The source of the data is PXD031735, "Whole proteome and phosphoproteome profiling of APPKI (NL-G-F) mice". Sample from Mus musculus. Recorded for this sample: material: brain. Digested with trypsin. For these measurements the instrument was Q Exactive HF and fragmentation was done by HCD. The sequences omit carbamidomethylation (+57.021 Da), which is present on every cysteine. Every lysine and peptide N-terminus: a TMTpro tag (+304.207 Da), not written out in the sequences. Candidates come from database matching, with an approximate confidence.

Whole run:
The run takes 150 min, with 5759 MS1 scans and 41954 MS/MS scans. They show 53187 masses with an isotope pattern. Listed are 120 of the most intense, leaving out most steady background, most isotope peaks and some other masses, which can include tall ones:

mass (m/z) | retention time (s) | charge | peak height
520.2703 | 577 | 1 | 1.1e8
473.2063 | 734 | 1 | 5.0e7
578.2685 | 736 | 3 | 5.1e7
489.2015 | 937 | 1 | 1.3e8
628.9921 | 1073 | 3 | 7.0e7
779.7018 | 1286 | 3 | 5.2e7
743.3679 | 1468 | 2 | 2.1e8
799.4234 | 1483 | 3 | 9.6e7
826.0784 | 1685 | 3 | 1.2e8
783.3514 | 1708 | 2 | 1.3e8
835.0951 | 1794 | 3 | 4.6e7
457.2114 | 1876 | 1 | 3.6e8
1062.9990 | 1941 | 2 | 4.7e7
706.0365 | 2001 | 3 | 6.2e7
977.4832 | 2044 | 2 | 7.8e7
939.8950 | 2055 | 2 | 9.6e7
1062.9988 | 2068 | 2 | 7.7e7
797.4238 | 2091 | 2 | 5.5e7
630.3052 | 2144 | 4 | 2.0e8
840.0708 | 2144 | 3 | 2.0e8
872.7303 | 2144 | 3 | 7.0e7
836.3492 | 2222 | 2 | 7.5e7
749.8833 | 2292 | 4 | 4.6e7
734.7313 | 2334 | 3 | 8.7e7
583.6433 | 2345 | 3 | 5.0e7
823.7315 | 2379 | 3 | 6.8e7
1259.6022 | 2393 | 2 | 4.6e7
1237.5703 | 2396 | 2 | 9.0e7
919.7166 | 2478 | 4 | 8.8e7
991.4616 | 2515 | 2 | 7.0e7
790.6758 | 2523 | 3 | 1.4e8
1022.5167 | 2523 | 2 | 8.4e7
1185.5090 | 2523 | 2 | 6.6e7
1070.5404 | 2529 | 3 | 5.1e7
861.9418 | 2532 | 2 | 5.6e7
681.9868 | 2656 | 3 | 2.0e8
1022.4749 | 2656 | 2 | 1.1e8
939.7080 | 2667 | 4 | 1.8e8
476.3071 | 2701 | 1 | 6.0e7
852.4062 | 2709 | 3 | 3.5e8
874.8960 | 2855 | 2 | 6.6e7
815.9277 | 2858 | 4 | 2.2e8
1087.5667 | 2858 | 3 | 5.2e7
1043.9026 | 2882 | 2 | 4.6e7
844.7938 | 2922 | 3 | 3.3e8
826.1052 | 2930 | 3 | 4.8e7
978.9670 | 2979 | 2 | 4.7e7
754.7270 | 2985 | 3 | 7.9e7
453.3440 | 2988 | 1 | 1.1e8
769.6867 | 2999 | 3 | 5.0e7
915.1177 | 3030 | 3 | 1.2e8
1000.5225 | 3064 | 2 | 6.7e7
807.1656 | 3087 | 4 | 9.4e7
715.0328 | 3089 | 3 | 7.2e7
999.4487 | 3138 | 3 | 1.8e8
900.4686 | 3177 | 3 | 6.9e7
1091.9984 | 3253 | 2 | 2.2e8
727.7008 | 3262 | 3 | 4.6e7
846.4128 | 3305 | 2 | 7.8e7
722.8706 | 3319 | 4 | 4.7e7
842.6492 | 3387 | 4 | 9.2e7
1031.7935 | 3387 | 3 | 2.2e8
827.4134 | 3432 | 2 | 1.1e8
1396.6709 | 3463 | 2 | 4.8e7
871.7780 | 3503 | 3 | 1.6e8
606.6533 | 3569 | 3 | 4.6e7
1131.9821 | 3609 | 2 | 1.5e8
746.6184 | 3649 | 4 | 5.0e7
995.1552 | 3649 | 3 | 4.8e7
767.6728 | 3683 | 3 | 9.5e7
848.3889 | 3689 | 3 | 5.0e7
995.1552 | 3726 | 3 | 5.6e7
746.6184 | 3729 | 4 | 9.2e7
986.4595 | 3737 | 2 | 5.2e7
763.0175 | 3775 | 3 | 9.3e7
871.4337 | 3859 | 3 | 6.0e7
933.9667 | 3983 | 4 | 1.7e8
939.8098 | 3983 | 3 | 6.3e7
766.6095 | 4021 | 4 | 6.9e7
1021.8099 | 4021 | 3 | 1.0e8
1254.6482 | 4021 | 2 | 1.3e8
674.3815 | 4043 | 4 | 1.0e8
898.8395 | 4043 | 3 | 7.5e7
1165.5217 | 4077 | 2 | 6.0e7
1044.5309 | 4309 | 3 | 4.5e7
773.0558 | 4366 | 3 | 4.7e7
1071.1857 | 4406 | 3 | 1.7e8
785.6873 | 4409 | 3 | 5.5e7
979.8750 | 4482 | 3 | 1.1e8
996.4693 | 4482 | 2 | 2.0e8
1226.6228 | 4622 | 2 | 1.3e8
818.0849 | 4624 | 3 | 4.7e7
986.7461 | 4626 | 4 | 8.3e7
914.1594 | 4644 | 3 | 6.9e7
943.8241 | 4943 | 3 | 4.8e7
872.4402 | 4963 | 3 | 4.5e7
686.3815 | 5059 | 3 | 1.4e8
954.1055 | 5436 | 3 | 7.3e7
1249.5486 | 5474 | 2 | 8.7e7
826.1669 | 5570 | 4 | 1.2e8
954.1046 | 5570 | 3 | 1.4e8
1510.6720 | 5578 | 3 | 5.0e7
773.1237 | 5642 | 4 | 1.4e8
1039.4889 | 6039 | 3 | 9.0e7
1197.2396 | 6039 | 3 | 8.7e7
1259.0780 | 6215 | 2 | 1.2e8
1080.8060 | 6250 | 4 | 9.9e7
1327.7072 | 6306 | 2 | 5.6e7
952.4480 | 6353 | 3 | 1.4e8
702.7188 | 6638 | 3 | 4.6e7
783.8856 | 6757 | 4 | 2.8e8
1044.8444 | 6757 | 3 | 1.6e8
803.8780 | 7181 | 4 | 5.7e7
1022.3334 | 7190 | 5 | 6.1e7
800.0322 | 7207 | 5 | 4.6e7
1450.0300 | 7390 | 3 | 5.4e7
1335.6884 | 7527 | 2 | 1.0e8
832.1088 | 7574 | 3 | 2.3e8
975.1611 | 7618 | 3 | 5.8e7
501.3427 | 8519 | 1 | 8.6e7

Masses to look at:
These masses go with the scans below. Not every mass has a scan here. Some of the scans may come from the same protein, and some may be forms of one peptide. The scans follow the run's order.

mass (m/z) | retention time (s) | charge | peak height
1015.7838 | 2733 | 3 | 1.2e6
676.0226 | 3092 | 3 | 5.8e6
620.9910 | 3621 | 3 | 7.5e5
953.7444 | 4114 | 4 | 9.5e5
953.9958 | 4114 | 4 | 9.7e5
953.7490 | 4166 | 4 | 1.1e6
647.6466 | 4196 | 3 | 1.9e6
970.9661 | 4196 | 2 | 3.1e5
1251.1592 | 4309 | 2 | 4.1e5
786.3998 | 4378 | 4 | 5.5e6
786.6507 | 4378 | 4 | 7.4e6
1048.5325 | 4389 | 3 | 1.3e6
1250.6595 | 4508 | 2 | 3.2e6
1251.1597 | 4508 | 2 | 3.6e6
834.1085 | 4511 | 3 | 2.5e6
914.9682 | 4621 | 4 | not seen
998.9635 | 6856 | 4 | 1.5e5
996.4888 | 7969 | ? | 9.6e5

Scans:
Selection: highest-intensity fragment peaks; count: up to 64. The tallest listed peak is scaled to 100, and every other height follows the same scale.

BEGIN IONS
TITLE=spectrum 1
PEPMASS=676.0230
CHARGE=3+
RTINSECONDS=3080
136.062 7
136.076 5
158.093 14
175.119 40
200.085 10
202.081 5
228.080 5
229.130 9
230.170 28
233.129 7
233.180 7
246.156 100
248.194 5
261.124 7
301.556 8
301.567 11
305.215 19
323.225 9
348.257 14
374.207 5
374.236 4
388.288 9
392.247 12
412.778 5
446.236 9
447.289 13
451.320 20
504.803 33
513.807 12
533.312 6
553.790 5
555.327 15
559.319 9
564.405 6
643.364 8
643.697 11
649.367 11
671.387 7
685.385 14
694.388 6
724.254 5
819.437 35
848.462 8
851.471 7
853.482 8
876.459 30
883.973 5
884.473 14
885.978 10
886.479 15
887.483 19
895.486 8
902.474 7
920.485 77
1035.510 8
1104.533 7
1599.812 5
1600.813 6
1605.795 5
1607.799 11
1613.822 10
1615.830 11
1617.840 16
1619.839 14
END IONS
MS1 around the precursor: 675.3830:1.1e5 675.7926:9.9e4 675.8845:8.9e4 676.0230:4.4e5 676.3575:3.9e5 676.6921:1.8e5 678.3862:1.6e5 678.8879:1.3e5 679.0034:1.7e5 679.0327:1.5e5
Possible peptides:
- SKS(ph)DTPYLAEAR [98%]
Protein: Phosphatase and actin regulator 1 (Phactr1, Q2M3X8)
Peak assignments:
246.156,y2
920.485,y8
175.119,y1
819.437,y7
504.803,b4-98^2+
305.215,whole tag
555.327,b5-98^2+
685.385,b7-98^2+
158.093,y1-17
447.289,b3-98^2+
392.247,b1
643.697,p-98^3+ M+1
229.130,y2-17
559.319,y5
446.236,y4
1035.510,y9
643.364,p-98^3+
233.129,int PY-28
1104.533,y10-98
902.474,y8-18
261.124,int PY
412.778,b2^2+
136.076,immonium Y
374.207,int PYL
553.790,b4^2+

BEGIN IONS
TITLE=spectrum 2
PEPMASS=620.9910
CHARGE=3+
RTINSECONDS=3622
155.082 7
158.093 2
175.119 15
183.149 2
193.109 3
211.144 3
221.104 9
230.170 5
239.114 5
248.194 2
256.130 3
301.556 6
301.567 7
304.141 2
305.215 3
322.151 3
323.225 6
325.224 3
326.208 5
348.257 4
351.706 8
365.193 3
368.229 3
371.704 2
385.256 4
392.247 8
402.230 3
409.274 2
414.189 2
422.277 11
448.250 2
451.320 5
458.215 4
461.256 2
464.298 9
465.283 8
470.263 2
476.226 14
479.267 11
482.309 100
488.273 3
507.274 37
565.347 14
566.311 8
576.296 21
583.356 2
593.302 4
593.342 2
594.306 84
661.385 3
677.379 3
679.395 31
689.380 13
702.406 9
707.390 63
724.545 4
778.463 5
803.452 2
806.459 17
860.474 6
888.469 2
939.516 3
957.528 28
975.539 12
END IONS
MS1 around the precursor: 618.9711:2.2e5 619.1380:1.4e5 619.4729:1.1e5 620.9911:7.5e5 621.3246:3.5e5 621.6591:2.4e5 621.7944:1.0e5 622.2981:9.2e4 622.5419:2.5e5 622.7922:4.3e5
Possible peptides:
- SDSLVPGTHT(ph)PPIR [98%]
Protein: Phosphatase and actin regulator 1 (Phactr1, Q2M3X8)
Peak assignments:
482.309,y4
594.306,b3
707.390,b4
507.274,b2
679.395,a4
957.528,y9-98
576.296,b3-18
806.459,b5
175.119,y1
565.347,y5-98
689.380,b4-18
479.267,y9-98^2+
464.298,y4-18
702.406,y6-98
221.104,int TH-18
465.283,y4-17
351.706,y6-98^2+
566.311,a3
392.247,b1
155.082,int PG
860.474,y8-98
778.463,a5
239.114,int TH
385.256,y3
305.215,whole tag
402.230,y7-98^2+
256.130,int PGT
211.144,int PI
368.229,y3-17
158.093,y1-17
803.452,y7-98
183.149,int PI-28

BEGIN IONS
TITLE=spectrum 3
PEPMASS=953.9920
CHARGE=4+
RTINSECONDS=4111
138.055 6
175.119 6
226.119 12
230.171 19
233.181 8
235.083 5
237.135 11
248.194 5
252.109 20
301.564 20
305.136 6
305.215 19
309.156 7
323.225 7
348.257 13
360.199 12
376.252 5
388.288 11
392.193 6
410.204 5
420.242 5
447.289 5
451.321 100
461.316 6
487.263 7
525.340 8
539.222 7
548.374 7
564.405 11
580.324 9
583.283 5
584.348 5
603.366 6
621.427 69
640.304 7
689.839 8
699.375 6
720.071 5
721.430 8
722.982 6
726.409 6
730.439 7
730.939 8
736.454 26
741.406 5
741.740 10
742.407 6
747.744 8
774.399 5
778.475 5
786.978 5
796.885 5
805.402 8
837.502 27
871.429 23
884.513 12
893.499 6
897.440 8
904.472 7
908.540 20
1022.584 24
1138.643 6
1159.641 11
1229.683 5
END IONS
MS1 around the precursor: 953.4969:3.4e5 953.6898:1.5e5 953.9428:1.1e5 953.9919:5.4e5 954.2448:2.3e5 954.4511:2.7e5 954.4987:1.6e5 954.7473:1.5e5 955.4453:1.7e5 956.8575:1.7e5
Possible peptides:
- RKSS(ph)SSVHLM(ox)EPQT(ph)TVVHNATDGIK as its M+2 isotope [25%]
- RKSS(ph)SSVHLM(ox)EPQTT(ph)VVHNATDGIK as its M+2 isotope [25%]
- RKS(ph)SSSVHLM(ox)EPQT(ph)TVVHNATDGIK as its M+2 isotope [20%]
- RKS(ph)SSSVHLM(ox)EPQTT(ph)VVHNATDGIK as its M+2 isotope [15%]
The peaks do not settle the modification site.
Protein: Calcium/calmodulin-dependent protein kinase II gamma (Camk2g, A0A286YCB8)
Peak assignments (first sequence):
451.321,y1
621.427,y3
837.502,y5
736.454,y4
1022.584,y7
252.109,int HN
908.540,y6
305.215,whole tag
226.119,int PQ
564.405,y2
1159.641,y8
237.135,int VH
580.324,y8^2+
730.939,b8-98^2+ M+1
525.340,b4-98^2+
730.439,b8-98^2+
461.316,b1
420.242,y9^3+
786.978,b9-98^2+

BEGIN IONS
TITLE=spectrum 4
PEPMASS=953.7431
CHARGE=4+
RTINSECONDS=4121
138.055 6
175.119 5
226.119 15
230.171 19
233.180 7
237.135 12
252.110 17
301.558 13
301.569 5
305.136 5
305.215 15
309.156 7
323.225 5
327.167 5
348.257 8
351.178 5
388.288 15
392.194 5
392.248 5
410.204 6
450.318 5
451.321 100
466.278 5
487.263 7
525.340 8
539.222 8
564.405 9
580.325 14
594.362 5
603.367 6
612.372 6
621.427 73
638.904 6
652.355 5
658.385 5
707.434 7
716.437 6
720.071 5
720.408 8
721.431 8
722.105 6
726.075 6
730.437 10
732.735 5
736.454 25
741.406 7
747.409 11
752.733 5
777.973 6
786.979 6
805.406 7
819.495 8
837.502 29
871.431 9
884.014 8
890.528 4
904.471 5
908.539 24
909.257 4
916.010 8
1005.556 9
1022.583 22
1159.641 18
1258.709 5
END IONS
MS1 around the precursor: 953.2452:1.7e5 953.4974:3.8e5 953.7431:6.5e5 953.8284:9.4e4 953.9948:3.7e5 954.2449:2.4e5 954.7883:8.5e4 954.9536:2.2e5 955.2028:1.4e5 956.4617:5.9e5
Possible peptides:
- RKSS(ph)SSVHLM(ox)EPQT(ph)TVVHNATDGIK as its M+1 isotope [30%]
- RKSS(ph)SSVHLM(ox)EPQTT(ph)VVHNATDGIK as its M+1 isotope [25%]
- RKS(ph)SSSVHLM(ox)EPQT(ph)TVVHNATDGIK as its M+1 isotope [20%]
- RKS(ph)SSSVHLM(ox)EPQTT(ph)VVHNATDGIK as its M+1 isotope [15%]
The peaks do not settle the modification site.
Protein: Calcium/calmodulin-dependent protein kinase II gamma (Camk2g, A0A286YCB8)
Peak assignments (first sequence):
451.321,y1
621.427,y3
837.502,y5
736.454,y4
908.539,y6
1022.583,y7
1159.641,y8
252.110,int HN
305.215,whole tag
226.119,int PQ
580.325,y8^2+
237.135,int VH
730.437,b8-98^2+
1005.556,y7-17
564.405,y2
525.340,b4-98^2+
819.495,y5-18
786.979,b9-98^2+
612.372,b6-98^2+
1258.709,y9
351.178,int VHN
652.355,b6-18^2+
890.528,y6-18

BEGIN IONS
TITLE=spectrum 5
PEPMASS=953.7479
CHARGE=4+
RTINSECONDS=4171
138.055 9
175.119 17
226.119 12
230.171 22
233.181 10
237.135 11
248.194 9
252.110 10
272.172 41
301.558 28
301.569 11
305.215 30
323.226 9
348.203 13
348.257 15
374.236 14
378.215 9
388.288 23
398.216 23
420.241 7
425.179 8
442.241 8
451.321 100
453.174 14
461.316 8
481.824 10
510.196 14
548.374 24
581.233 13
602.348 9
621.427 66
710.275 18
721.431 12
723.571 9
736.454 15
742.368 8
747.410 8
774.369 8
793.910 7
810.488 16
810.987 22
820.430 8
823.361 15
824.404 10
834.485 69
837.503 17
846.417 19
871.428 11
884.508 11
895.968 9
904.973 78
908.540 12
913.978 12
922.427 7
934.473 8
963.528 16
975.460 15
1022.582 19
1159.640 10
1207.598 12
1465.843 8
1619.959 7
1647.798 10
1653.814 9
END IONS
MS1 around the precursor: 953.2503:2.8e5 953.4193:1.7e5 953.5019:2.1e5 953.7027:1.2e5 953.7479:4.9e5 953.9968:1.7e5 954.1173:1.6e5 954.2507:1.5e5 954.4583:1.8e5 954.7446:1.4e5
Possible peptides:
- RKS(ph)SSS(ph)VHLM(ox)EPQTTVVHNATDGIK as its M+1 isotope [25%]
- RKS(ph)SS(ph)SVHLM(ox)EPQTTVVHNATDGIK as its M+1 isotope [20%]
- RKS(ph)S(ph)SSVHLM(ox)EPQTTVVHNATDGIK as its M+1 isotope [15%]
- RKS(ph)SSSVHLM(ox)EPQTT(ph)VVHNATDGIK as its M+1 isotope [10%]
The peaks do not settle the modification site.
Protein: Calcium/calmodulin-dependent protein kinase II gamma (Camk2g, A0A286YCB8), if the peptide is right
Peak assignments (first sequence):
451.321,y1
621.427,y3
305.215,whole tag
1022.582,y7
837.503,y5
736.454,y4
908.540,y6
1159.640,y8
481.824,b3-98^2+
461.316,b1
774.369,int KS(ph)SS
742.368,b7-17^2+
420.241,y9^3+

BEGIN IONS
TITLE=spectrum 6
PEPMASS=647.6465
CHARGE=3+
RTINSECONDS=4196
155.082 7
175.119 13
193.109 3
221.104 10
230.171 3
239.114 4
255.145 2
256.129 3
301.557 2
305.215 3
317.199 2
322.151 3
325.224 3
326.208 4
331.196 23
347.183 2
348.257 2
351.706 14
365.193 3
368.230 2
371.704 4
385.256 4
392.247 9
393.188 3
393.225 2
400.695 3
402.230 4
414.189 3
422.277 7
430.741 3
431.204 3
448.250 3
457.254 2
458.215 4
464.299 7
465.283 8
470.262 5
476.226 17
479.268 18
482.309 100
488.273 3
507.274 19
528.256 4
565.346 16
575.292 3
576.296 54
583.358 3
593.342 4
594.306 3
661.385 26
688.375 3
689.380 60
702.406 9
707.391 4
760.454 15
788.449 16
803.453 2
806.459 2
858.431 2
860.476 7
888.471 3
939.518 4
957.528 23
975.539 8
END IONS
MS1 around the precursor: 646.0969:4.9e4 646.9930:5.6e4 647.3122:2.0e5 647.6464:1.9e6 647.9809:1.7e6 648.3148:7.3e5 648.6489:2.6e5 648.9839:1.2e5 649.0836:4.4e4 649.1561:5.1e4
Against scan 2, this peptide measures about 79.97 Da heavier. Shared peaks include scan 2's b1, b2, y1, y3 and y4.
Possible peptides:
- SDS(ph)LVPGTHT(ph)PPIR [98%]
Protein: Phosphatase and actin regulator 1 (Phactr1, Q2M3X8)
Peak assignments:
482.309,y4
689.380,b4-98
576.296,b3-98
957.528,y9-98
507.274,b2
479.268,y9-98^2+
788.449,b5-98
565.346,y5-98
351.706,y6-98^2+
175.119,y1
221.104,int TH-18
702.406,y6-98
392.247,b1
465.283,y4-17
464.299,y4-18
155.082,int PG
860.476,y8-98
385.256,y3
528.256,y9^2+
239.114,int TH
402.230,y7-98^2+
305.215,whole tag
430.741,y8-98^2+
400.695,y6^2+
256.129,int PGT
393.188,int PGTH
803.453,y7-98
368.230,y3-17

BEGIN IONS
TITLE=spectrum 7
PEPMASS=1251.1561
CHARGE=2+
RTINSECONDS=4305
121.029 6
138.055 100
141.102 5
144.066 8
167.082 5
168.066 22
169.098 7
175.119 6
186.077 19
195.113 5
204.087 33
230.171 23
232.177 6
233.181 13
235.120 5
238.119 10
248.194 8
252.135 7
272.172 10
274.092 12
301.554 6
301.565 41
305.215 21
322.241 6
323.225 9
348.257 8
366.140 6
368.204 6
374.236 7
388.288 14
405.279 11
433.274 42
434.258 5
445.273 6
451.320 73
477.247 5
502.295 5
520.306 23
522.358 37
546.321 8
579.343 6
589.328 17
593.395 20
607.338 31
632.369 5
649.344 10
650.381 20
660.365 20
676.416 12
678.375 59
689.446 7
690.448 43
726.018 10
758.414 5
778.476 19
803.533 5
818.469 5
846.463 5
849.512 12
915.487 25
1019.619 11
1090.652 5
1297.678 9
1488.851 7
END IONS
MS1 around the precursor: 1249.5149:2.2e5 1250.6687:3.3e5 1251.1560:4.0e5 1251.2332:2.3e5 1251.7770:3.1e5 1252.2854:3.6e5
Possible peptides:
- QSSAPAS(ph)PAASAAGLAGQAAK as its M+1 isotope [95%]
Protein: Calcium/calmodulin-dependent protein kinase II gamma (Camk2g, A0A286YCB8)
Peak assignments:
451.320,y1
678.375,b4
433.274,b1
522.358,y2
607.338,b3
915.487,b7-98
520.306,b2
305.215,whole tag
650.381,a4
660.365,b4-18
593.395,y3
778.476,y5
589.328,b3-18
849.512,y6
1019.619,y8
405.279,a1
169.098,int AP
579.343,a3
1090.652,y9
846.463,b6
141.102,int AP-28
818.469,a6
502.295,b2-18

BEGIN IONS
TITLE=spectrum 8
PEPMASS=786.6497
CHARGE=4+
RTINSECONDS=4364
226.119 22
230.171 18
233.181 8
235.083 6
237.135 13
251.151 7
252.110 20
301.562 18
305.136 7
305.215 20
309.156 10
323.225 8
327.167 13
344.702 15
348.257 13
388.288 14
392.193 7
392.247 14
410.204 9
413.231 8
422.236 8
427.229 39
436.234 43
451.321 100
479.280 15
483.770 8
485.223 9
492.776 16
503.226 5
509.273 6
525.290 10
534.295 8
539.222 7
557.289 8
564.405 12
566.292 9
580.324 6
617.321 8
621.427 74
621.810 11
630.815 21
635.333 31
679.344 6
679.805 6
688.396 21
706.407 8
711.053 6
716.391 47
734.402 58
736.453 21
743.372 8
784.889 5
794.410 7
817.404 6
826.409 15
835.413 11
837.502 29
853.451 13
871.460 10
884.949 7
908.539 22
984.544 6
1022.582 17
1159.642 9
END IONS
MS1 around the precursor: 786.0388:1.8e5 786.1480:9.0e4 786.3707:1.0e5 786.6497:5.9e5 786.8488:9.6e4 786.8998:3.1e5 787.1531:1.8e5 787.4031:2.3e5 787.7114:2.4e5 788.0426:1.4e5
Possible peptides:
- SSSS(ph)VHLM(ox)EPQTTVVHNATDGIK as its M+1 isotope [50%]
- SSS(ph)SVHLM(ox)EPQTTVVHNATDGIK as its M+1 isotope [45%]
The peaks do not settle the modification site.
Protein: Calcium/calmodulin-dependent protein kinase II gamma (Camk2g, A0A286YCB8)
Peak assignments (first sequence):
451.321,y1
621.427,y3
734.402,b5-98
436.234,b6-98^2+
635.333,b4-98
837.502,y5
908.539,y6
226.119,int PQ
736.453,y4
630.815,b9-98^2+
252.110,int HN
305.215,whole tag
1022.582,y7
492.776,b7-98^2+
479.280,b2
392.247,b1
237.135,int VH
327.167,int PQT
564.405,y2
309.156,int PQT-18
871.460,b6-98
566.292,b8-98^2+
1159.642,y8
485.223,b6^2+
743.372,b11-98^2+
251.151,int HL
679.805,b9^2+
580.324,y8^2+
984.544,b7-98
679.344,b10-98^2+

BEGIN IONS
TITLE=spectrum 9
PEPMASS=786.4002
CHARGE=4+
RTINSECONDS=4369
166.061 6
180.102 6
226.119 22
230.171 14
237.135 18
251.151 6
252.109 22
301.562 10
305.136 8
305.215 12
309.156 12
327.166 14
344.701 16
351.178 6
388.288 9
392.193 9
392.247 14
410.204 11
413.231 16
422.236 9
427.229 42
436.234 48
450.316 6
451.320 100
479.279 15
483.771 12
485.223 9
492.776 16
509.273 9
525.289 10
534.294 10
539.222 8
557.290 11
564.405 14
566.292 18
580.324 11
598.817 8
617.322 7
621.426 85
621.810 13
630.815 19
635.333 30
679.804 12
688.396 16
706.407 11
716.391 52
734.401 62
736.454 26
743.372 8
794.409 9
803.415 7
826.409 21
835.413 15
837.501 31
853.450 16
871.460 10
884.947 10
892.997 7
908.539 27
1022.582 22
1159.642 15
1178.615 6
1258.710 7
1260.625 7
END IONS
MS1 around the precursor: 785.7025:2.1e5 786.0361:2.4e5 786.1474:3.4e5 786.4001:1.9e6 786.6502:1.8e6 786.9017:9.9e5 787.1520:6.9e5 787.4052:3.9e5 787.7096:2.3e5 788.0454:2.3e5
Possible peptides:
- SSSS(ph)VHLM(ox)EPQTTVVHNATDGIK [55%]
- SSS(ph)SVHLM(ox)EPQTTVVHNATDGIK [45%]
The peaks do not settle the modification site.
Protein: Calcium/calmodulin-dependent protein kinase II gamma (Camk2g, A0A286YCB8)
Peak assignments (first sequence):
451.320,y1
621.426,y3
734.401,b5-98
436.234,b6-98^2+
837.501,y5
635.333,b4-98
908.539,y6
736.454,y4
252.109,int HN
1022.582,y7
226.119,int PQ
630.815,b9-98^2+
566.292,b8-98^2+
237.135,int VH
492.776,b7-98^2+
1159.642,y8
479.279,b2
564.405,y2
327.166,int PQT
392.247,b1
309.156,int PQT-18
305.215,whole tag
679.804,b9^2+
580.324,y8^2+
871.460,b6-98
485.223,b6^2+
743.372,b11-98^2+
1258.710,y9
892.997,y14^2+
1260.625,b9-98
251.151,int HL
351.178,int VHN

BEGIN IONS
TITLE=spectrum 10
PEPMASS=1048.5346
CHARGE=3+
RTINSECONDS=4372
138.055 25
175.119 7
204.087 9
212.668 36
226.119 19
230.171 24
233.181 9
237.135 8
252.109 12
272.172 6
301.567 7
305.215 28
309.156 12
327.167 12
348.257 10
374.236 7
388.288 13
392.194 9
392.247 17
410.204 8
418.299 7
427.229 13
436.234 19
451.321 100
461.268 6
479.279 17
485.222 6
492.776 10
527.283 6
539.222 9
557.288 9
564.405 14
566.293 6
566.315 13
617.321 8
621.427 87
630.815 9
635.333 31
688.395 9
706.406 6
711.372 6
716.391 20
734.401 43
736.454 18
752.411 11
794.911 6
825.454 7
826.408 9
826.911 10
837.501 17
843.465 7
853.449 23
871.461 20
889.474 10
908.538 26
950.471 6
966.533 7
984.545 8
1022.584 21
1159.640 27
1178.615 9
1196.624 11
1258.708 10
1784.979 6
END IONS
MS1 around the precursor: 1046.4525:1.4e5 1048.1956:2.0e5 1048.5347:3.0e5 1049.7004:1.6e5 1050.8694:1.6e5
Possible peptides:
- SSSS(ph)VHLM(ox)EPQTTVVHNATDGIK as its M+1 isotope [95%]
Protein: Calcium/calmodulin-dependent protein kinase II gamma (Camk2g, A0A286YCB8)
Peak assignments:
451.321,y1
621.427,y3
734.401,b5-98
635.333,b4-98
305.215,whole tag
1159.640,y8
908.538,y6
1022.584,y7
871.461,b6-98
226.119,int PQ
436.234,b6-98^2+
736.454,y4
479.279,b2
837.501,y5
392.247,b1
564.405,y2
566.315,b3
309.156,int PQT-18
327.167,int PQT
252.109,int HN
1258.708,y9
492.776,b7-98^2+
630.815,b9-98^2+
237.135,int VH
984.545,b7-98
566.293,b8-98^2+
461.268,b2-18
485.222,b6^2+
527.283,int PQTTV
1784.979,y14

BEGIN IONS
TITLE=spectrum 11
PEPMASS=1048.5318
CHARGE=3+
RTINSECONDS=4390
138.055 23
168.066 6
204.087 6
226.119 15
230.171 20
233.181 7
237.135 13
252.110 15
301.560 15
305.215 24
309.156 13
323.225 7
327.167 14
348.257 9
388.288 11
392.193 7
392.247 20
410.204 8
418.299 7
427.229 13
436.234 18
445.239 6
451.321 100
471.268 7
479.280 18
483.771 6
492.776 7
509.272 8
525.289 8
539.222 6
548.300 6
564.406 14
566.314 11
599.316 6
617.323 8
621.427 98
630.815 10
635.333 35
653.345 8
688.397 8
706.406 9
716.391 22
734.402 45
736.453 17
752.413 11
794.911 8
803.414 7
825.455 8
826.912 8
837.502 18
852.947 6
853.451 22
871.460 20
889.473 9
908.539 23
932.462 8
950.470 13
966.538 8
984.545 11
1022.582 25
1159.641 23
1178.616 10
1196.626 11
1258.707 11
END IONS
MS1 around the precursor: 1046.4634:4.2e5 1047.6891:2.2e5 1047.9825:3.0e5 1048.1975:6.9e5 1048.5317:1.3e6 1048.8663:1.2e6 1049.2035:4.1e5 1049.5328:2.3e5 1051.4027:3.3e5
Possible peptides:
- SSSS(ph)VHLM(ox)EPQTTVVHNATDGIK as its M+1 isotope [55%]
- SSSSVHLM(ox)EPQT(ph)TVVHNATDGIK as its M+1 isotope [25%]
- SSSSVHLM(ox)EPQTT(ph)VVHNATDGIK as its M+1 isotope [15%]
The peaks do not settle the modification site.
Protein: Calcium/calmodulin-dependent protein kinase II gamma (Camk2g, A0A286YCB8)
Peak assignments (first sequence):
451.321,y1
621.427,y3
734.402,b5-98
635.333,b4-98
1022.582,y7
305.215,whole tag
908.539,y6
1159.641,y8
871.460,b6-98
392.247,b1
436.234,b6-98^2+
837.502,y5
479.280,b2
736.453,y4
226.119,int PQ
252.110,int HN
564.406,y2
327.167,int PQT
309.156,int PQT-18
237.135,int VH
1196.626,y19-18^2+
984.545,b7-98
1258.707,y9
566.314,b3
630.815,b9-98^2+
492.776,b7-98^2+
548.300,b3-18

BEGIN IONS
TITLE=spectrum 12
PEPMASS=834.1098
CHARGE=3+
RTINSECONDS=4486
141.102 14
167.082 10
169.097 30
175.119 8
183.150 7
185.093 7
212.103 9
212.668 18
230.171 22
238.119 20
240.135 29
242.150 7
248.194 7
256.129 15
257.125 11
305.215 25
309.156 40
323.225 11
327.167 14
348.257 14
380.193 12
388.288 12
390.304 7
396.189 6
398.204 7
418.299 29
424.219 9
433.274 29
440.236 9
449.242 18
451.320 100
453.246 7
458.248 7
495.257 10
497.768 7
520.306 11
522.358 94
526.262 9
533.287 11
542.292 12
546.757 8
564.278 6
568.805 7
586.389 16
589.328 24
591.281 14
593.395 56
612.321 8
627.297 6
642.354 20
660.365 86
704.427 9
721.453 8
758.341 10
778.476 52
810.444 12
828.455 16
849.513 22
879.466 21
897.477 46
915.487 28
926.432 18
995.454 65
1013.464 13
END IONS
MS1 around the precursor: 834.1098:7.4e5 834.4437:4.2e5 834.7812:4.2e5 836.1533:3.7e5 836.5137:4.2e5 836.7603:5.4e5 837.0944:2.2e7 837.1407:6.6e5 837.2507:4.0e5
Possible peptides:
- QSS(ph)APASPAASAAGLAGQAAK [95%]
Protein: Calcium/calmodulin-dependent protein kinase II gamma (Camk2g, A0A286YCB8)
Peak assignments:
451.320,y1
522.358,y2
660.365,b4-98
995.454,b7-18
593.395,y3
778.476,y5
169.097,int AP
240.135,int APA
433.274,b1
915.487,b7-98
305.215,whole tag
589.328,b3-98
849.513,y6
238.119,int PAS-18
926.432,b6
828.455,b6-98
256.129,int PAS
327.167,int APAS
141.102,int AP-28
1013.464,b7
257.125,int AGQ
520.306,b2
758.341,b4
167.082,int SP-18
495.257,int PASPAA
424.219,int PASPA
704.427,y4-17
721.453,y4
398.204,int PAASA
185.093,int SP
242.150,int AGL

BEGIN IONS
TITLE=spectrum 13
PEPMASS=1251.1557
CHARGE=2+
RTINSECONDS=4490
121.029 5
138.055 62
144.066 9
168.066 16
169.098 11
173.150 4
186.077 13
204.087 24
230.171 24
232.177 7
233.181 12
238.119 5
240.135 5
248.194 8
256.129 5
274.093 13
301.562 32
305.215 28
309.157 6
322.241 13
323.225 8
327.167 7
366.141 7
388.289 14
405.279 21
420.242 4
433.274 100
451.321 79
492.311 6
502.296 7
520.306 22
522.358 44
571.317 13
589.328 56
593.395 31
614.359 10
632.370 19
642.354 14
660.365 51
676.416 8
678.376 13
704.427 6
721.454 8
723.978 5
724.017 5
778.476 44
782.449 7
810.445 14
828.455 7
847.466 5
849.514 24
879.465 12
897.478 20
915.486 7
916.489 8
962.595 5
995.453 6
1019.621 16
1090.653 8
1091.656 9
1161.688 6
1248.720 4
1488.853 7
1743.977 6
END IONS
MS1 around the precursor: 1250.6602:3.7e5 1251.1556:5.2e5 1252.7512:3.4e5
Possible peptides:
- QSSAPAS(ph)PAASAAGLAGQAAK as its M+1 isotope [60%]
- QSS(ph)APASPAASAAGLAGQAAK as its M+1 isotope [40%]
The peaks do not settle the modification site.
Protein: Calcium/calmodulin-dependent protein kinase II gamma (Camk2g, A0A286YCB8)
Peak assignments (first sequence):
433.274,b1
451.321,y1
589.328,b3-18
660.365,b4-18
522.358,y2
778.476,y5
593.395,y3
305.215,whole tag
849.514,y6
520.306,b2
405.279,a1
1019.621,y8
678.376,b4
169.098,int AP
1091.656,y9 M+1
1090.653,y9
721.454,y4
916.489,b7-98 M+1
828.455,b6-18
915.486,b7-98
327.167,int SAPA
502.296,b2-18
1161.688,y10
704.427,y4-17
995.453,b7-18
492.311,a2
962.595,y7
256.129,int SAP
240.135,int APA
238.119,int SAP-18
1248.720,y11

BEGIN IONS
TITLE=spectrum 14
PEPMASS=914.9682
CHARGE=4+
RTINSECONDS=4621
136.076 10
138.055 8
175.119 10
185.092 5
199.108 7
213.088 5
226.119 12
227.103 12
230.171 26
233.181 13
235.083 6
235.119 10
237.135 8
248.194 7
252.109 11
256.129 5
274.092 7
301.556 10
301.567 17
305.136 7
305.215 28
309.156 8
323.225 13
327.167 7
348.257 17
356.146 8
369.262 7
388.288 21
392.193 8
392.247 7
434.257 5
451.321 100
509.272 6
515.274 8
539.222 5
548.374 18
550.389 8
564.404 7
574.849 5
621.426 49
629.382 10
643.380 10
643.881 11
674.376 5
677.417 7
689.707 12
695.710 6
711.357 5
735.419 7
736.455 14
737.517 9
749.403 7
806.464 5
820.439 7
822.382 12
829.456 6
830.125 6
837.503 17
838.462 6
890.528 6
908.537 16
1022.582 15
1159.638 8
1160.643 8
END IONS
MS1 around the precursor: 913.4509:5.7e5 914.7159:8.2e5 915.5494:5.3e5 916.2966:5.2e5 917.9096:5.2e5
Possible peptides:
- KSS(ph)SS(ph)VHLM(ox)EPQTTVVHNATDGIK as its M+2 isotope [15%]
- KSSS(ph)S(ph)VHLM(ox)EPQTTVVHNATDGIK as its M+2 isotope [10%]
- KS(ph)SSS(ph)VHLM(ox)EPQTTVVHNATDGIK as its M+2 isotope [10%]
- KSS(ph)S(ph)SVHLM(ox)EPQTTVVHNATDGIK as its M+2 isotope [10%]
The peaks do not settle the modification site.
Protein: Calcium/calmodulin-dependent protein kinase II gamma (Camk2g, A0A286YCB8), if the peptide is right
Peak assignments (first sequence):
451.321,y1
621.426,y3
305.215,whole tag
837.503,y5
908.537,y6
1022.582,y7
736.455,y4
737.517,b1
1160.643,y8 M+1
309.156,int PQT-18
1159.638,y8
564.404,y2
369.262,b1^2+
327.167,int PQT
890.528,y6-18

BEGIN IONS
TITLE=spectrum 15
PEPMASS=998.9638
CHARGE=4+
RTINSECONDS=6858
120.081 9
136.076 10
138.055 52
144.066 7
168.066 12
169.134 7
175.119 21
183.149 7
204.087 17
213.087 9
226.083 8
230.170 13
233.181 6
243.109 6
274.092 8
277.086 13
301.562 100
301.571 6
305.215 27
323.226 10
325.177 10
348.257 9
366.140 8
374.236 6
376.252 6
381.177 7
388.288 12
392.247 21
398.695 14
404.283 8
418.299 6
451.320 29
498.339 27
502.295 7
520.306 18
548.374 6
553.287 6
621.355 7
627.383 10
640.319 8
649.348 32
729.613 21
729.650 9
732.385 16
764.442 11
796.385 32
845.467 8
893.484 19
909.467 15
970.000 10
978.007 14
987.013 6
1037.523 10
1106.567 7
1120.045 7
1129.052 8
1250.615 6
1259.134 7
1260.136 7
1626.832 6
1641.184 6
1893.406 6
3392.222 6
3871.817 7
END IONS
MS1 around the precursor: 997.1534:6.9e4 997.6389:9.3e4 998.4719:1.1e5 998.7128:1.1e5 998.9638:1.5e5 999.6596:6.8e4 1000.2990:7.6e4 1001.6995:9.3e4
Possible peptides:
- SQEM(ox)LQNQFIGEDTRLNINS(ph)S(ph)PDEHEPLLR as its M+2 isotope [50%]
- SQEM(ox)LQNQFIGEDT(ph)RLNINSS(ph)PDEHEPLLR as its M+2 isotope [30%]
- SQEM(ox)LQNQFIGEDT(ph)RLNINS(ph)SPDEHEPLLR as its M+2 isotope [5%]
The peaks do not settle the modification site.
Protein: Bone morphogenetic protein receptor type-2 (Bmpr2, O35607)
Peak assignments (first sequence):
796.385,b4
649.348,b3
305.215,whole tag
498.339,y4
175.119,y1
392.247,b1
893.484,y7
520.306,b2
732.385,b4-64
909.467,b5
764.442,y6
627.383,y5
1037.523,b6
120.081,immonium F
845.467,b5-64
621.355,a3
502.295,b2-18
553.287,y9^2+

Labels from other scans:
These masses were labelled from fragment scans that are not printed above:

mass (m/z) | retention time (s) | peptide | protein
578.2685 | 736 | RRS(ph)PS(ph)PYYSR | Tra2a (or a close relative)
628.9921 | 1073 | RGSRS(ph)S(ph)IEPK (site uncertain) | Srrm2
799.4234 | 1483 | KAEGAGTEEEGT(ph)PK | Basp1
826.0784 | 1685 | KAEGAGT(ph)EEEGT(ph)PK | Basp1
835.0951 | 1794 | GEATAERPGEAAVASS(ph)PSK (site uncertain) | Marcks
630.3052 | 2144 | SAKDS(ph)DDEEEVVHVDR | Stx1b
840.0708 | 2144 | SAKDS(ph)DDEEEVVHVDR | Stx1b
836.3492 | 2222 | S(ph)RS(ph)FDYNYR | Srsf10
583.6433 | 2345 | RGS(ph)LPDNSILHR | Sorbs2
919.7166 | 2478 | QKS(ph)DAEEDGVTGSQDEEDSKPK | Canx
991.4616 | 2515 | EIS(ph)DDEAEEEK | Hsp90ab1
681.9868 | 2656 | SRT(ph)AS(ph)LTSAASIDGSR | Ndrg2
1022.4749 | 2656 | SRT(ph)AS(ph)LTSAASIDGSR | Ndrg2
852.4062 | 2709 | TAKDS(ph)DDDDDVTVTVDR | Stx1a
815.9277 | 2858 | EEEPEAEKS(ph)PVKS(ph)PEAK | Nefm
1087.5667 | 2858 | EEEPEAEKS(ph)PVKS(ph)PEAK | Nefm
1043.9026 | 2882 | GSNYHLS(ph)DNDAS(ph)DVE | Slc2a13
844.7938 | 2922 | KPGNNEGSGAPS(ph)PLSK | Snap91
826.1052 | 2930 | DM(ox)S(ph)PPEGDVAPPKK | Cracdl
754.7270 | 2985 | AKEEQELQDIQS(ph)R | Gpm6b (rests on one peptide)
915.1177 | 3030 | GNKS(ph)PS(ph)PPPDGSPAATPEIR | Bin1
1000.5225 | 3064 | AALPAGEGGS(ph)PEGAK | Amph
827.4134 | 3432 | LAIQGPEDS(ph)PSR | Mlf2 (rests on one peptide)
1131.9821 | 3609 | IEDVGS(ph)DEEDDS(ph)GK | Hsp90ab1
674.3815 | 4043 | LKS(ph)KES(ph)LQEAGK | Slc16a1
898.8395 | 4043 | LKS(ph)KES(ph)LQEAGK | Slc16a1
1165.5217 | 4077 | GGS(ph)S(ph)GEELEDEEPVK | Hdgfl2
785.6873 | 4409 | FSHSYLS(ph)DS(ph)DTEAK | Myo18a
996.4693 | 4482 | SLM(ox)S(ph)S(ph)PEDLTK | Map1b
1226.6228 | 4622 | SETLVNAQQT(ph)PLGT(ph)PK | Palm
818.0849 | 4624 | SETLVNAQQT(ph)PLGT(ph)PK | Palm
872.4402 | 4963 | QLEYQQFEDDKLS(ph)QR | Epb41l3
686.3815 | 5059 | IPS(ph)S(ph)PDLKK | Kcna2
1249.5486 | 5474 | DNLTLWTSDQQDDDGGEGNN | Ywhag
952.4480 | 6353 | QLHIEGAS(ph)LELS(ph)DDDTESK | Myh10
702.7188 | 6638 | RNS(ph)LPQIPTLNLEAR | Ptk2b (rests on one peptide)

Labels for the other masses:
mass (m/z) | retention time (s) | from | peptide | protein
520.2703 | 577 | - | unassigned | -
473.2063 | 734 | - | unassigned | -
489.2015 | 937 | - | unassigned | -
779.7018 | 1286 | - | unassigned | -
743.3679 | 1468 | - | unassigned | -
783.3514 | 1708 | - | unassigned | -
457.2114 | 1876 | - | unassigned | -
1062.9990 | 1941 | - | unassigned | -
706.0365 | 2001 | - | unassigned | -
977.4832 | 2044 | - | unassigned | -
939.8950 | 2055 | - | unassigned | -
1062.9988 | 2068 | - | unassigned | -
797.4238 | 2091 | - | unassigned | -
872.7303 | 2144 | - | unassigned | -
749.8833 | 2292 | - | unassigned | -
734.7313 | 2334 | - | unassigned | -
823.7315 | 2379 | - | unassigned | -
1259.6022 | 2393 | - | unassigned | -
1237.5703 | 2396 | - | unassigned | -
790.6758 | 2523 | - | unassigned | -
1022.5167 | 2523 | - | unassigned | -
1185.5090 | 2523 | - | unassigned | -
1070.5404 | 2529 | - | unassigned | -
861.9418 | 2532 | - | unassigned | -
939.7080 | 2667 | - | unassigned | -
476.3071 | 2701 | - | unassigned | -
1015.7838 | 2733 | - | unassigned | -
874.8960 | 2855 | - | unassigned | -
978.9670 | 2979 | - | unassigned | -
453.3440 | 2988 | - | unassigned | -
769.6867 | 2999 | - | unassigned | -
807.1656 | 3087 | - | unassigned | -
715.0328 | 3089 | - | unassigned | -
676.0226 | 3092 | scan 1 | SKS(ph)DTPYLAEAR | Phactr1
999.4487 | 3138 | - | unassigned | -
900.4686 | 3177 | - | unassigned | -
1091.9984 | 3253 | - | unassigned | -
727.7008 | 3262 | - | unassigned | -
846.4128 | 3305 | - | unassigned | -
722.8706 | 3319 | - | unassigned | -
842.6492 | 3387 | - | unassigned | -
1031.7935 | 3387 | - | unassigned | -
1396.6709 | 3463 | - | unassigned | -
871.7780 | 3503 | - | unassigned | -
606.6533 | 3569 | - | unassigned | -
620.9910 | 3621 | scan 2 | SDSLVPGTHT(ph)PPIR | Phactr1
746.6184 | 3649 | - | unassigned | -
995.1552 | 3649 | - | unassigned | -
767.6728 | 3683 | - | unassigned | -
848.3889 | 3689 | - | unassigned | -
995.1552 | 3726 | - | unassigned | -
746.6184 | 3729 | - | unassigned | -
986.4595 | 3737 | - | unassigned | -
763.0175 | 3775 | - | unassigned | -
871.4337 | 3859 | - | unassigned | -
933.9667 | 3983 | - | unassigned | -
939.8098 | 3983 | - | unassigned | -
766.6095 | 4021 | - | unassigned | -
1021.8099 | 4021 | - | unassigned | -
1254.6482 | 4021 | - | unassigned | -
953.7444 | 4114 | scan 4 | RKSS(ph)SSVHLM(ox)EPQT(ph)TVVHNATDGIK as its M+1 isotope (site uncertain) | Camk2g
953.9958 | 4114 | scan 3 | RKSS(ph)SSVHLM(ox)EPQT(ph)TVVHNATDGIK as its M+2 isotope (site uncertain) | Camk2g
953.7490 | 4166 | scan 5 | RKS(ph)SSS(ph)VHLM(ox)EPQTTVVHNATDGIK as its M+1 isotope (only a guess) | Camk2g, if the peptide is right
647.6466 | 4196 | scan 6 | SDS(ph)LVPGTHT(ph)PPIR | Phactr1
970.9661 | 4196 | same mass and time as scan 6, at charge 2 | SDS(ph)LVPGTHT(ph)PPIR | Phactr1
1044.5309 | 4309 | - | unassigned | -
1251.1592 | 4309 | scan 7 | QSSAPAS(ph)PAASAAGLAGQAAK as its M+1 isotope | Camk2g
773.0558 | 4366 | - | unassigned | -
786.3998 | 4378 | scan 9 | SSSS(ph)VHLM(ox)EPQTTVVHNATDGIK (site uncertain) | Camk2g
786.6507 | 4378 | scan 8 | SSSS(ph)VHLM(ox)EPQTTVVHNATDGIK as its M+1 isotope (site uncertain) | Camk2g
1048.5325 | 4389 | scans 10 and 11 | SSSS(ph)VHLM(ox)EPQTTVVHNATDGIK as its M+1 isotope | Camk2g
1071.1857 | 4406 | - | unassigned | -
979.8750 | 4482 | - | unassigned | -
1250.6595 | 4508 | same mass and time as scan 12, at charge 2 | QSS(ph)APASPAASAAGLAGQAAK | Camk2g
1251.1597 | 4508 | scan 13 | QSSAPAS(ph)PAASAAGLAGQAAK as its M+1 isotope (site uncertain) | Camk2g
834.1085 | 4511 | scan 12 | QSS(ph)APASPAASAAGLAGQAAK | Camk2g
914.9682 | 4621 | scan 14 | KSS(ph)SS(ph)VHLM(ox)EPQTTVVHNATDGIK as its M+2 isotope (only a guess) | Camk2g, if the peptide is right
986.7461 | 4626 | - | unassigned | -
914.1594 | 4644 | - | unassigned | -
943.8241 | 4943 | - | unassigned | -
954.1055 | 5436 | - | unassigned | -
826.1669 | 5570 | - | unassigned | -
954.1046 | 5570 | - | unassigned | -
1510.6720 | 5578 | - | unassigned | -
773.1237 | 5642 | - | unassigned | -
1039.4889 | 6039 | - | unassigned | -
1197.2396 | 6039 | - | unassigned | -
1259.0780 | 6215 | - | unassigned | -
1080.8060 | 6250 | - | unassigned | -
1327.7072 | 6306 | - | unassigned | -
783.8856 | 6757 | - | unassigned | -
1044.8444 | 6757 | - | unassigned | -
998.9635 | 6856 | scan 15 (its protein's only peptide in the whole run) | SQEM(ox)LQNQFIGEDTRLNINS(ph)S(ph)PDEHEPLLR as its M+2 isotope (site uncertain) | Bmpr2 (rests on one peptide)
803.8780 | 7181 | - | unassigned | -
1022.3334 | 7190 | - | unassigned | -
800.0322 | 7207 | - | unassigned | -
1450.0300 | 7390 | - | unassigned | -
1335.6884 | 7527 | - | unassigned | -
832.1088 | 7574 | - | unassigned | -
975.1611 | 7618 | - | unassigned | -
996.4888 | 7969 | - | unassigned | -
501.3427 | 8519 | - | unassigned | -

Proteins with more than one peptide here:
- Scans 1, 2 and 6: 2 peptides of Phosphatase and actin regulator 1 (Phactr1, Q2M3X8). These scans cover residues 65-76 and 95-108 of its 580 residues.
- Scans 3, 4, 7, 8, 9, 10, 11, 12 and 13: 3 peptides of Calcium/calmodulin-dependent protein kinase II gamma (Camk2g, A0A286YCB8). These scans cover residues 125-145 and 159-183 of its 224 residues. Scans 5 and 14 may belong here too.